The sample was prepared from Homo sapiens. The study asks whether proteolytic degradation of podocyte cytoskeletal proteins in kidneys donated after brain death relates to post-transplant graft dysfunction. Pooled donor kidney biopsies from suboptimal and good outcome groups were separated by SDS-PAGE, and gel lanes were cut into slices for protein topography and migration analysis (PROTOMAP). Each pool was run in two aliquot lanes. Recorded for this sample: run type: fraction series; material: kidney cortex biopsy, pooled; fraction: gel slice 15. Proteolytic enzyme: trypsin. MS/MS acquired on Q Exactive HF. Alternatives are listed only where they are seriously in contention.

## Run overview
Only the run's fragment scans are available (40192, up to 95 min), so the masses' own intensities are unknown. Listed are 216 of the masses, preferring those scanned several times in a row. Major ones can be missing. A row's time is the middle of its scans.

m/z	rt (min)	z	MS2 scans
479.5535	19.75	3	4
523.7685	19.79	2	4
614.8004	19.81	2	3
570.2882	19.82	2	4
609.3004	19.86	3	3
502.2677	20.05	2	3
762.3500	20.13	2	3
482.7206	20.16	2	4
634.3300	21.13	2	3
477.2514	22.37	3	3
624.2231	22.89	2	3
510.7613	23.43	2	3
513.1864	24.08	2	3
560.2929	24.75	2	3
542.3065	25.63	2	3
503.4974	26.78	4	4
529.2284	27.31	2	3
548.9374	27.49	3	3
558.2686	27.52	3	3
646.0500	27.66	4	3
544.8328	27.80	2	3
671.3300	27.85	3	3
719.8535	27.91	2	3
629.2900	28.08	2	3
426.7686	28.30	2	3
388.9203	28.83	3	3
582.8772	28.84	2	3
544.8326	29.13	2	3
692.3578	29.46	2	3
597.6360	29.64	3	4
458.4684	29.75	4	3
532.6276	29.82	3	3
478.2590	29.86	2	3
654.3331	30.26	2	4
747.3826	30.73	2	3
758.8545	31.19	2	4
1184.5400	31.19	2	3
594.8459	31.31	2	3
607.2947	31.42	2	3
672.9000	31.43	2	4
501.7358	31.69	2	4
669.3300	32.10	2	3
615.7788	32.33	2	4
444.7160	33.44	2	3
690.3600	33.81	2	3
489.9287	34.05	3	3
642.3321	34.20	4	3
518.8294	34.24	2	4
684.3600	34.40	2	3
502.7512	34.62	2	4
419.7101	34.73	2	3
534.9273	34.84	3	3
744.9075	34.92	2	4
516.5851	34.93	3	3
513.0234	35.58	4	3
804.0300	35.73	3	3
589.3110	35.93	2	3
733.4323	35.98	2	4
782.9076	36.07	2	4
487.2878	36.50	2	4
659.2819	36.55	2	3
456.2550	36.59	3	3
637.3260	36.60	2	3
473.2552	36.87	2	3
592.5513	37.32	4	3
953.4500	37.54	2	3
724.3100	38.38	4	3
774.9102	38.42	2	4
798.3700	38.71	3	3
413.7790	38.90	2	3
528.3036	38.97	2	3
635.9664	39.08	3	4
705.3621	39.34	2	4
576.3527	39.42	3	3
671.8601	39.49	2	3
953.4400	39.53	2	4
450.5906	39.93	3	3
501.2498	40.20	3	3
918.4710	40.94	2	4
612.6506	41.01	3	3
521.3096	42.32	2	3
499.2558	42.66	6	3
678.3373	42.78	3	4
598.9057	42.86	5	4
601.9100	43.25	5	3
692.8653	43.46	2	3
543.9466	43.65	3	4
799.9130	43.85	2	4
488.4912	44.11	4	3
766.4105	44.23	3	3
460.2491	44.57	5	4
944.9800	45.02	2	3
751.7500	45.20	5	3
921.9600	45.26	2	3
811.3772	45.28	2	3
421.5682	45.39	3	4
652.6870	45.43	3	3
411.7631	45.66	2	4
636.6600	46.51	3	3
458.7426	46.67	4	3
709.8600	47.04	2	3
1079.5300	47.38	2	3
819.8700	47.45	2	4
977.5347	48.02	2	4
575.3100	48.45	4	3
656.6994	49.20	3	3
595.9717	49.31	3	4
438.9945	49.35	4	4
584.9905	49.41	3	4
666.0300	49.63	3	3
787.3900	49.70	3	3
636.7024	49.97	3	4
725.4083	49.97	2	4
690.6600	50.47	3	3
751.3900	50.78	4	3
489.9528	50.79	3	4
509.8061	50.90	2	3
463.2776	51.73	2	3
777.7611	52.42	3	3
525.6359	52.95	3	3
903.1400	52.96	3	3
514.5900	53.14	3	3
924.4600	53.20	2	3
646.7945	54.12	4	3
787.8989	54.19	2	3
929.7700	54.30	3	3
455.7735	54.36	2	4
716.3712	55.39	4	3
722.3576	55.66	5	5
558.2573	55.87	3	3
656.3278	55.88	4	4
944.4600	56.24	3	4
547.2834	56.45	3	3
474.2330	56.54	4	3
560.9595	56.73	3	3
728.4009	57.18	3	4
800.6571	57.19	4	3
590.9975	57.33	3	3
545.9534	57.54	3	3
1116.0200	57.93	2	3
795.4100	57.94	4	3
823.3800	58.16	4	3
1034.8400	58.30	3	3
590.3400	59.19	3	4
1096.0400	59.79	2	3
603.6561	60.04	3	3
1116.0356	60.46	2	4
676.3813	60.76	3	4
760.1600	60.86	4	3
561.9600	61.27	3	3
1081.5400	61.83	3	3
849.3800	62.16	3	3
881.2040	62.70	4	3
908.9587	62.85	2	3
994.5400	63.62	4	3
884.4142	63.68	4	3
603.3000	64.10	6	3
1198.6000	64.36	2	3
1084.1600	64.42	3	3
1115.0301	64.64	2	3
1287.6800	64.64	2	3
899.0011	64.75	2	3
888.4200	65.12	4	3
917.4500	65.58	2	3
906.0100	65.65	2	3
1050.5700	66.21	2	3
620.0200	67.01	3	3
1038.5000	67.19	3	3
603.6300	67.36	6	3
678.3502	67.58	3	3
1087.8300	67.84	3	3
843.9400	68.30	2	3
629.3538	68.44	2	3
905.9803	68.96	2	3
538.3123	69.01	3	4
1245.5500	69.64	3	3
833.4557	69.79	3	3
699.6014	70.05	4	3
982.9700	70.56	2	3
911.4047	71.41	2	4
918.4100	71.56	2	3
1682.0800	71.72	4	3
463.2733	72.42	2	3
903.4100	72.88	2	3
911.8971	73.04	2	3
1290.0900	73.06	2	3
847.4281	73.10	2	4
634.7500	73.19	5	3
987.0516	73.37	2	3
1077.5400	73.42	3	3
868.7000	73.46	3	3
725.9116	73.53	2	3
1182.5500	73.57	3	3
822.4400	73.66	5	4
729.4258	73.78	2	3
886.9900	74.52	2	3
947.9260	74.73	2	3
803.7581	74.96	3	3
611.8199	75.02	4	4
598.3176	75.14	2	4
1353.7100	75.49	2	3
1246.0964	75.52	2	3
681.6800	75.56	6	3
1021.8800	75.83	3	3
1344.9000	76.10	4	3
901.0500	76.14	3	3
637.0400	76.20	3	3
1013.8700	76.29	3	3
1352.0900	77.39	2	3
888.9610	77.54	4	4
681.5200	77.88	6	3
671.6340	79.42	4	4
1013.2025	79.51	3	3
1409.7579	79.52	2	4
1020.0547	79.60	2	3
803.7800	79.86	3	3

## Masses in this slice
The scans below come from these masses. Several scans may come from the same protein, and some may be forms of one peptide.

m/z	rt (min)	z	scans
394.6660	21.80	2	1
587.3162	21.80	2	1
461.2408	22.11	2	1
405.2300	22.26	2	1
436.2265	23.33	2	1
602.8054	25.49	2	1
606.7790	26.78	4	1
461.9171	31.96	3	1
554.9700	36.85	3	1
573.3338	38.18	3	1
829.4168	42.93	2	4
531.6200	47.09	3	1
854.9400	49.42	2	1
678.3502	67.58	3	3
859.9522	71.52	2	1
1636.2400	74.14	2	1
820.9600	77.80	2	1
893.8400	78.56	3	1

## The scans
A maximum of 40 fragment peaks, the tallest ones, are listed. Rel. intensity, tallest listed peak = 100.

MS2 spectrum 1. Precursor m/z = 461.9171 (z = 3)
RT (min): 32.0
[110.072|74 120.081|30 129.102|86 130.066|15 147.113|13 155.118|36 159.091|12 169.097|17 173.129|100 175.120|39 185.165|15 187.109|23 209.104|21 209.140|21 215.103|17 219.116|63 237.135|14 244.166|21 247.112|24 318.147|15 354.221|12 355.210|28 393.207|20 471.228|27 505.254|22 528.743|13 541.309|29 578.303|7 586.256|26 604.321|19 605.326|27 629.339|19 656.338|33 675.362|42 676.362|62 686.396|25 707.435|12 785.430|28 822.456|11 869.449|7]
Assignments:
m/z 110.07: imm. H
m/z 129.10: y1-H2O
m/z 147.11: y1
m/z 159.09: imm. W
m/z 173.13: a2
m/z 355.21: y3
m/z 541.31: y5
m/z 629.34: b5
m/z 656.34: y6
m/z 869.45: y8
Candidates: {"SIKWNVDSVHAK": "99%"}
Protein: Alpha-parvin (PARVA, Q9NVD7)

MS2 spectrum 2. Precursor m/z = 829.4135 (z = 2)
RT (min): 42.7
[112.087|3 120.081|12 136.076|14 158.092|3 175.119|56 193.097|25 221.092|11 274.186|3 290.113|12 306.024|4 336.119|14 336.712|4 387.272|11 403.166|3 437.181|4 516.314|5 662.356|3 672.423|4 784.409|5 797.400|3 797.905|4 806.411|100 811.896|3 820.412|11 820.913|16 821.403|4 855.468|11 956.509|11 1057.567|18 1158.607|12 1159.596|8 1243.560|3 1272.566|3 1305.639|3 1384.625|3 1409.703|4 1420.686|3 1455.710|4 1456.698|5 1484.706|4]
Assignments:
m/z 112.09: imm. R-NH3
m/z 120.08: imm. F
m/z 136.08: imm. Y
m/z 158.09: y1-NH3
m/z 175.12: y1
m/z 193.10: a2
m/z 221.09: b2
m/z 274.19: y2
m/z 336.12: b3
m/z 387.27: y3
m/z 516.31: y4
m/z 820.41: prec-H2O++
m/z 820.91: prec-H2O++ isotope
m/z 855.47: y7-NH3
m/z 956.51: y8-NH3
m/z 1057.57: y9-NH3
m/z 1158.61: y10-NH3
Candidates: {"GYN[Deamidated]FTTTAEREIVR": "90%"}
Protein: Beta-actin-like protein 2 (ACTBL2, Q562R1)

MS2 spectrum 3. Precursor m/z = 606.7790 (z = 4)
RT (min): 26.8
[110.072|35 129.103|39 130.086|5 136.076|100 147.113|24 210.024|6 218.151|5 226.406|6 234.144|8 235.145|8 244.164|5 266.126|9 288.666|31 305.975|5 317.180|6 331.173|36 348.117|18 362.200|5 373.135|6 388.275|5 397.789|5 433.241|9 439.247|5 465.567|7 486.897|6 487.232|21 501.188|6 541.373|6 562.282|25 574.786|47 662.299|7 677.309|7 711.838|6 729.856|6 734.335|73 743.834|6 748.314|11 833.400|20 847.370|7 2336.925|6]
Assignments:
m/z 110.07: imm. H
m/z 129.10: y1-H2O
m/z 130.09: y1-NH3
m/z 136.08: imm. Y
m/z 147.11: y1
m/z 234.14: y2
m/z 266.13: b2
m/z 362.20: y3
m/z 373.14: internal-GDEA
m/z 433.24: y4
m/z 562.28: y5
m/z 677.31: y6
m/z 734.34: y7
m/z 833.40: y8
Candidates: {"HQGVMVGMGQKDC[Carbamidomethyl]YVGDEAQSK": "90%"}
Protein: Beta-actin-like protein 2 (ACTBL2, Q562R1)

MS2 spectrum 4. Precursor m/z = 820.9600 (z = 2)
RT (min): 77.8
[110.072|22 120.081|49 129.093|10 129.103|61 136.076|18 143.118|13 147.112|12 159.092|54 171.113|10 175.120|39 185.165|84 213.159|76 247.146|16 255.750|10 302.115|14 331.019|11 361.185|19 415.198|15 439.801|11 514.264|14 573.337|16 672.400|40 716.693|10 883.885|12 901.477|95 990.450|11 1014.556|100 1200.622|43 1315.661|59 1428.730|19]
Assignments:
m/z 159.09: imm. W
m/z 175.12: y1
m/z 185.17: a2
m/z 213.16: b2
m/z 302.12: internal-DW
m/z 361.19: y3
m/z 415.20: internal-IDW
m/z 573.34: y5
m/z 672.40: y6
m/z 901.48: y8
m/z 1014.56: y9
m/z 1200.62: y10
m/z 1315.66: y11
m/z 1428.73: y12
Candidates: {"VLIDWINDVLVGER": "90%"}
Protein: Alpha-parvin (PARVA, Q9NVD7)

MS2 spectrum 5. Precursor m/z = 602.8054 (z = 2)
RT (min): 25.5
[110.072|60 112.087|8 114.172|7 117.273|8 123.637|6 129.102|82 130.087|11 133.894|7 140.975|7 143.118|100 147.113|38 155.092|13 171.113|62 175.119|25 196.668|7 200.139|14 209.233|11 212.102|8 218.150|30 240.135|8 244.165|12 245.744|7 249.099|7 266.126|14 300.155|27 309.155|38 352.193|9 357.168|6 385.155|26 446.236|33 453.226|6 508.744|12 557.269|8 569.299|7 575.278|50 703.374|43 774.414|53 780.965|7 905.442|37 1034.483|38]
Assignments:
m/z 112.09: imm. R-NH3
m/z 143.12: a2
m/z 171.11: b2
m/z 175.12: y1
m/z 200.14: internal-AK
m/z 300.16: b3
m/z 352.19: y6++
m/z 446.24: y4
m/z 453.23: y8++
m/z 508.74: y9-H2O++
m/z 557.27: y5-H2O
m/z 575.28: y5
m/z 703.37: y6
m/z 774.41: y7
m/z 905.44: y8
m/z 1034.48: y9
Candidates: {"GIEMAKESPSR": "99%"}
Protein: L-2-hydroxyglutarate dehydrogenase, mitochondrial (L2HGDH, Q9H9P8)

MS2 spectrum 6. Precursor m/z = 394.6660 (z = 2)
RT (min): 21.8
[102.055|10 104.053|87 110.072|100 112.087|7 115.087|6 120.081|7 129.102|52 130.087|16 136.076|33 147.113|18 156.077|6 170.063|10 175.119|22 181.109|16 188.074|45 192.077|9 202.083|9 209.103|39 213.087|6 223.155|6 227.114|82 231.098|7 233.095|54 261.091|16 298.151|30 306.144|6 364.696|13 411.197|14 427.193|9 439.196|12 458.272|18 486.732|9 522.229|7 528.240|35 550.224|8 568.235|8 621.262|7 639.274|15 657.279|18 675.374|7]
Assignments:
m/z 102.06: imm. E
m/z 104.05: imm. M
m/z 110.07: imm. H
m/z 209.10: y2-H2O
m/z 213.09: internal-ET-H2O
m/z 227.11: y2
m/z 231.10: internal-ET
m/z 233.10: a2
m/z 261.09: b2
m/z 298.15: y3
m/z 427.19: y4
m/z 439.20: internal-TEAH
m/z 528.24: y5
m/z 639.27: y6-H2O
m/z 657.28: y6
Candidates: {"METEAHA": "99%"}
Protein: Carbonic anhydrase 12 (CA12, O43570)

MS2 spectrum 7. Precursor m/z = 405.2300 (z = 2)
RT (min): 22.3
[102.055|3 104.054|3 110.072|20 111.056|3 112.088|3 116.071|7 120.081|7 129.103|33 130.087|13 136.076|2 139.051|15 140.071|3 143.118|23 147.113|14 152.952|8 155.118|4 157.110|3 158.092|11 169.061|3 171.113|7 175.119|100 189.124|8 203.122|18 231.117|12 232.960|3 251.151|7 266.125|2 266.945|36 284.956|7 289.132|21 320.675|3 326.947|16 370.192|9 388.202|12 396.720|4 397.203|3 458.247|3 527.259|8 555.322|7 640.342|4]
Assignments: -
Candidates: unknown

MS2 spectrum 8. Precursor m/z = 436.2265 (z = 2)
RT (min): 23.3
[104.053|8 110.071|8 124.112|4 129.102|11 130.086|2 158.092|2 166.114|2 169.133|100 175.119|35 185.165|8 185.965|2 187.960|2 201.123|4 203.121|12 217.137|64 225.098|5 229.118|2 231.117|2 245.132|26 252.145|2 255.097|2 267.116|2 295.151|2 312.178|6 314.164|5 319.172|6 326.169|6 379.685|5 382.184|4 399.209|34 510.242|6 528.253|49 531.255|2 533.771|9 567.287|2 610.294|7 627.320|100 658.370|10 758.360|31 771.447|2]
Assignments:
m/z 104.05: imm. M
m/z 110.07: imm. H
m/z 158.09: y1-NH3
m/z 175.12: y1
m/z 201.12: internal-VE-CO
m/z 203.12: internal-MV-CO
m/z 217.14: a2
m/z 225.10: internal-SH
m/z 229.12: internal-VE
m/z 231.12: internal-MV
m/z 245.13: b2
m/z 295.15: y2-NH3
m/z 312.18: y2
m/z 314.16: y5++
m/z 379.69: y6++
m/z 382.18: y3-NH3
m/z 399.21: y3
m/z 510.24: y4-H2O
m/z 528.25: y4
m/z 610.29: y5-NH3
m/z 627.32: y5
m/z 758.36: y6
Candidates: {"LMVESHR": "99%"}
Protein: Galactokinase (GALK1, P51570)

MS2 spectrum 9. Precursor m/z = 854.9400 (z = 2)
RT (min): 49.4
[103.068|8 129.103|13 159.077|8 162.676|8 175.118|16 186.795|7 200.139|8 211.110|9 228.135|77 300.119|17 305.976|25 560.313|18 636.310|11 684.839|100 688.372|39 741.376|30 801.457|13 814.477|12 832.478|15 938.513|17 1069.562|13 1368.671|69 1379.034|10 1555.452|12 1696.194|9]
Assignments:
m/z 175.12: y1
m/z 200.14: a2
m/z 211.11: b2-NH3
m/z 228.14: b2
m/z 300.12: internal-PSD
m/z 560.31: y5
m/z 636.31: y11++
m/z 684.84: y12++
m/z 688.37: y6
m/z 741.38: y13++
m/z 801.46: y7
m/z 938.51: y8
m/z 1069.56: y9
m/z 1368.67: y12
Candidates: {"LNLPSDMHIQGLQSR": "99%"}
Protein: Carbonic anhydrase 12 (CA12, O43570)

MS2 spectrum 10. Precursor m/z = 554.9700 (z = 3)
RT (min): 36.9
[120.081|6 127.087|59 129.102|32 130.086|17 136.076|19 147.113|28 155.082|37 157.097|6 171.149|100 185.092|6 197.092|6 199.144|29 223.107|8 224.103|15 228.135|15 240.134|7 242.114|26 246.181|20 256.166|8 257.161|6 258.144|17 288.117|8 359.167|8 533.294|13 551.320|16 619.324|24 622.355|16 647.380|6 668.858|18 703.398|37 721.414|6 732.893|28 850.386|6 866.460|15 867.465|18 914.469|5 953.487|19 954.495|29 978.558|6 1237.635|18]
Assignments:
m/z 129.10: y1-H2O
m/z 130.09: y1-NH3
m/z 136.08: imm. Y
m/z 147.11: y1
m/z 157.10: internal-VG
m/z 171.15: a2
m/z 199.14: b2
m/z 228.14: internal-VGA
m/z 256.17: b3
m/z 257.16: y2-H2O
m/z 258.14: y2-NH3
m/z 551.32: y4
m/z 619.32: y11++
m/z 622.36: y5
m/z 668.86: y12++
m/z 721.41: y6
m/z 732.89: y14++
m/z 978.56: y8
m/z 1237.64: y11
Candidates: {"VVGAVGSDEKVAYLQK": "90%"}
Protein: Prostaglandin reductase 1 (PTGR1, Q14914)

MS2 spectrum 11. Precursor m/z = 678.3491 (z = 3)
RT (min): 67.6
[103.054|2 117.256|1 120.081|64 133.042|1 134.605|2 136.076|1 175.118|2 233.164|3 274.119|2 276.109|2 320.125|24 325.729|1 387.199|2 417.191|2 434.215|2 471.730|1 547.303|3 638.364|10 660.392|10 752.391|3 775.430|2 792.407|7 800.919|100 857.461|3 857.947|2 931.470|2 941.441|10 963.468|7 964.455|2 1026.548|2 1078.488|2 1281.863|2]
Assignments:
m/z 120.08: imm. F
m/z 133.04: imm. C(cam)
m/z 175.12: y1
m/z 320.13: b3
m/z 417.19: y3-NH3
m/z 434.22: y3
m/z 547.30: y4
m/z 638.36: internal-PGLRVD
m/z 660.39: y5
m/z 752.39: y13++
m/z 792.41: y14-NH3++
m/z 800.92: y14++
m/z 857.46: y15++
m/z 963.47: y8
m/z 1078.49: y9
Candidates: {"GDFIPGLRVDGMDILC[Carbamidomethyl]VR": "99%"}
Protein: Pyruvate dehydrogenase E1 component subunit alpha, somatic form, mitochondrial (PDHA1, P08559)

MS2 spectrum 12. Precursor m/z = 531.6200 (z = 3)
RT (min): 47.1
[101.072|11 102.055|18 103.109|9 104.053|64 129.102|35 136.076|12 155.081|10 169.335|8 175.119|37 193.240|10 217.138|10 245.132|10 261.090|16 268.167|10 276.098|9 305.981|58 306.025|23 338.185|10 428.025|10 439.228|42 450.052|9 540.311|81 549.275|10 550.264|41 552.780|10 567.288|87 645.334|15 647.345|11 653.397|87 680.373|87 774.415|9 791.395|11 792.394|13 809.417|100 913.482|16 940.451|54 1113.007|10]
Assignments:
m/z 101.07: imm. Q
m/z 102.06: imm. E
m/z 104.05: imm. M
m/z 136.08: imm. Y
m/z 155.08: internal-GP
m/z 175.12: y1
m/z 217.14: internal-LM-CO
m/z 245.13: internal-LM
m/z 261.09: internal-ME
m/z 268.17: internal-GPI
m/z 338.19: y2
m/z 439.23: y3
m/z 540.31: b6
m/z 549.28: y4-H2O
m/z 550.26: y4-NH3
m/z 567.29: y4
m/z 653.40: b7
m/z 680.37: y5
m/z 791.40: y6-H2O
m/z 792.39: y6-NH3
m/z 809.42: y6
m/z 913.48: b9
m/z 940.45: y7
Candidates: {"SGKGPILMELQTYR": "99%"}
Protein: Pyruvate dehydrogenase E1 component subunit alpha, somatic form, mitochondrial (PDHA1, P08559) (or a close relative)

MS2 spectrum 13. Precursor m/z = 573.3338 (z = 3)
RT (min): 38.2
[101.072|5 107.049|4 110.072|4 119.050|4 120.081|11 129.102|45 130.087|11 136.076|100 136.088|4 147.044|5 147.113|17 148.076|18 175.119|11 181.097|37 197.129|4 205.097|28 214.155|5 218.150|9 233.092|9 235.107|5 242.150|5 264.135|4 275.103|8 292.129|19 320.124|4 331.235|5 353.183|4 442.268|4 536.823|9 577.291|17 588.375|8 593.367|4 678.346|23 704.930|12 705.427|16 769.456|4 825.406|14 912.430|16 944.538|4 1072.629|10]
Assignments:
m/z 101.07: imm. Q
m/z 129.10: y1-H2O
m/z 130.09: y1-NH3
m/z 136.08: imm. Y
m/z 147.11: y1
m/z 214.16: internal-QL-CO
m/z 218.15: y2
m/z 242.15: internal-QL
m/z 264.14: a2
m/z 275.10: b2-NH3
m/z 292.13: b2
m/z 331.24: y3
m/z 442.27: y4-H2O
m/z 536.82: y9++
m/z 588.38: y5
m/z 593.37: y10++
m/z 704.93: y12-H2O++
m/z 705.43: y12-NH3++
m/z 769.46: y13-NH3++
m/z 944.54: y8
m/z 1072.63: y9
Candidates: {"YQQLIKENLKEIAK": "99%"}
Protein: Methylmalonate-semialdehyde/malonate-semialdehyde dehydrogenase [acylating], mitochondrial (ALDH6A1, Q02252)

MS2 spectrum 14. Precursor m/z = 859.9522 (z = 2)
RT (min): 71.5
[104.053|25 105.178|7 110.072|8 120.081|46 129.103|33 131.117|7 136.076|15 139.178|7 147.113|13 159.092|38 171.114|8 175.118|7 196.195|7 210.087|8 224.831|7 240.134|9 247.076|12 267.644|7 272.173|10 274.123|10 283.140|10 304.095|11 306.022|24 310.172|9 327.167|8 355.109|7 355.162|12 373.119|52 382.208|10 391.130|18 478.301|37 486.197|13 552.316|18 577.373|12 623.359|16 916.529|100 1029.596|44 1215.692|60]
Assignments:
m/z 104.05: imm. M
m/z 120.08: imm. F
m/z 129.10: y1-H2O
m/z 147.11: y1
m/z 159.09: imm. W
m/z 171.11: internal-LG
m/z 247.08: b2
m/z 283.14: internal-PNA
m/z 304.10: b3
m/z 373.12: b4-H2O
m/z 382.21: internal-LGPN
m/z 391.13: b4
m/z 478.30: y4
m/z 486.20: b5-H2O
m/z 577.37: y5
m/z 916.53: y9
m/z 1029.60: y10
m/z 1215.69: y11
Candidates: {"MDGSIWLGPNAVLAFK": "99%"}
Protein: L-2-hydroxyglutarate dehydrogenase, mitochondrial (L2HGDH, Q9H9P8)

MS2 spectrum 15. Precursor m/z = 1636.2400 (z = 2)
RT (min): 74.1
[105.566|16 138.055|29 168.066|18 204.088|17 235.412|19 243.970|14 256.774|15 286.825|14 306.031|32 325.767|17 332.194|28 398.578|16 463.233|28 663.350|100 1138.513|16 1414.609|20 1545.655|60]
Assignments:
m/z 332.19: y3
m/z 463.23: y4
m/z 663.35: y6
m/z 1414.61: b13
m/z 1545.66: b14
Candidates: {"AQVC[Carbamidomethyl]QQAEHSFAGMPC[Carbamidomethyl]GIMDQFISLMGQK with an M+2 precursor": "55%"}
Protein: Galactokinase (GALK1, P51570), if the peptide is right

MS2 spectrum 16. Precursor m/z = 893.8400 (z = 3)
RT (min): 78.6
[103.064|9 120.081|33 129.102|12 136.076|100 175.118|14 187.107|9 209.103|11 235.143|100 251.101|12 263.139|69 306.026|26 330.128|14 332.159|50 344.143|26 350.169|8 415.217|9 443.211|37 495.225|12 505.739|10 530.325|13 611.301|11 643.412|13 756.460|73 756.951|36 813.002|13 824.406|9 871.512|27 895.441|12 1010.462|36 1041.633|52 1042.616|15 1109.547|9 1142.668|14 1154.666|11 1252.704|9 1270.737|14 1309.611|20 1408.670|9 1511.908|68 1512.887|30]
Assignments:
m/z 129.10: y1-H2O
m/z 136.08: imm. Y
m/z 187.11: internal-SV
m/z 235.14: a2
m/z 251.10: internal-YS
m/z 263.14: b2
m/z 495.23: b4-H2O
m/z 643.41: y12++
m/z 756.46: y14++
m/z 813.00: y15++
m/z 1511.91: y14
Candidates: {"YVYSVLDDVIPEEILGKITLATVK with an M+1 precursor": "60%"}
Protein: Dual specificity mitogen-activated protein kinase kinase 4 (MAP2K4, P45985), if the peptide is right

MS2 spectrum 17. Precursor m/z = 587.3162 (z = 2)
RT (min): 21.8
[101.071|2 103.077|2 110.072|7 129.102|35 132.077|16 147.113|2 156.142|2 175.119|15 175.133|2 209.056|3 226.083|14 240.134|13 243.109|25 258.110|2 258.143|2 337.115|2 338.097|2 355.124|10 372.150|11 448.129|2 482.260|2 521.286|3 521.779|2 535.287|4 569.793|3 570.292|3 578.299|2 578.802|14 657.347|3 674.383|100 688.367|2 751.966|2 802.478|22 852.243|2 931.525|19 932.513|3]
Assignments:
m/z 101.07: imm. Q
m/z 175.12: y1
m/z 226.08: b2-NH3
m/z 240.13: internal-EK-H2O
m/z 243.11: b2
m/z 258.11: internal-QE
m/z 258.14: internal-EK
m/z 355.12: b3-NH3
m/z 372.15: b3
m/z 521.29: y9-H2O++
m/z 521.78: y9-NH3++
m/z 578.80: prec-NH3++
m/z 674.38: y6
m/z 802.48: y7
m/z 931.53: y8
Candidates: {"NQEKPSTLTR": "90%"}
Protein: Ceramide synthase 6 (CERS6, Q6ZMG9)

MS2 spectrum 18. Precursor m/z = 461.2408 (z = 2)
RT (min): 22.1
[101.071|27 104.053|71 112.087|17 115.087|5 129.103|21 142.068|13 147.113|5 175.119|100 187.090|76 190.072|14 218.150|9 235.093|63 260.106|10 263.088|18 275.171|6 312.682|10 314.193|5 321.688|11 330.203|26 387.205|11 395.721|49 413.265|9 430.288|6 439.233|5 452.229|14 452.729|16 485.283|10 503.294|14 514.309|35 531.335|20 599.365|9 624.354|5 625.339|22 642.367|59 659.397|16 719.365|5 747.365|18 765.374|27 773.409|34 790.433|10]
Assignments:
m/z 101.07: imm. Q
m/z 104.05: imm. M
m/z 112.09: imm. R-NH3
m/z 175.12: y1
m/z 235.09: a2
m/z 260.11: internal-MQ
m/z 263.09: b2
m/z 314.19: y2-NH3
m/z 321.69: y5-NH3++
m/z 330.20: y5++
m/z 387.21: y6-NH3++
m/z 395.72: y6++
m/z 413.27: y3-NH3
m/z 430.29: y3
m/z 452.73: prec-NH3++
m/z 485.28: internal-QTVR
m/z 514.31: y4-NH3
m/z 531.34: y4
m/z 642.37: y5-NH3
m/z 659.40: y5
m/z 719.37: a6
m/z 747.37: b6
m/z 773.41: y6-NH3
m/z 790.43: y6
Candidates: {"MMQTVRR": "99%"}
Protein: Pyruvate dehydrogenase E1 component subunit alpha, somatic form, mitochondrial (PDHA1, P08559)

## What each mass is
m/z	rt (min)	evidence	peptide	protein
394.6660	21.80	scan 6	METEAHA	CA12
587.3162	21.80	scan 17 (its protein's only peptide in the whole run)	NQEKPSTLTR	CERS6 (rests on one peptide)
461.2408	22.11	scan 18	MMQTVRR	PDHA1
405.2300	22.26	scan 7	no label	-
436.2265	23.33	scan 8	LMVESHR	GALK1
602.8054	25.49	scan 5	GIEMAKESPSR	L2HGDH
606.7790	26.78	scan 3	HQGVMVGMGQKDC[Carbamidomethyl]YVGDEAQSK	ACTBL2
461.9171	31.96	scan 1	SIKWNVDSVHAK	PARVA
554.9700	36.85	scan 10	VVGAVGSDEKVAYLQK	PTGR1
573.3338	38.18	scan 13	YQQLIKENLKEIAK	ALDH6A1
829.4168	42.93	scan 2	GYN[Deamidated]FTTTAEREIVR	ACTBL2
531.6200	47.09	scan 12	SGKGPILMELQTYR	PDHA1 (or a close relative)
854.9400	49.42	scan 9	LNLPSDMHIQGLQSR	CA12
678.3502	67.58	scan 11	GDFIPGLRVDGMDILC[Carbamidomethyl]VR	PDHA1
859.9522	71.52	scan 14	MDGSIWLGPNAVLAFK	L2HGDH
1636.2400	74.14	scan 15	AQVC[Carbamidomethyl]QQAEHSFAGMPC[Carbamidomethyl]GIMDQFISLMGQK with an M+2 precursor (uncertain)	GALK1, if the peptide is right
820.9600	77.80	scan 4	VLIDWINDVLVGER	PARVA
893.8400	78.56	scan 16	YVYSVLDDVIPEEILGKITLATVK with an M+1 precursor (uncertain)	MAP2K4, if the peptide is right

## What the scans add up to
- Scans 1 and 4: 2 peptides of Alpha-parvin (PARVA, Q9NVD7). These scans cover residues 100-113 and 174-185 of its 372 residues.
- Scans 2 and 3: 2 peptides of Beta-actin-like protein 2 (ACTBL2, Q562R1). These scans cover residues 41-62 and 198-211 of its 376 residues.
- Scans 5 and 14: 2 peptides of L-2-hydroxyglutarate dehydrogenase, mitochondrial (L2HGDH, Q9H9P8). These scans cover residues 221-231 and 319-334 of its 463 residues.
- Scans 6 and 9: 2 peptides of Carbonic anhydrase 12 (CA12, O43570). These scans cover residues 98-112 and 348-354 of its 354 residues.
- Scans 11, 12 and 18: 3 peptides of Pyruvate dehydrogenase E1 component subunit alpha, somatic form, mitochondrial (PDHA1, P08559). These scans cover residues 67-73, 246-263 and 275-288 of its 390 residues. 1 of the peptides could also come from a close relative.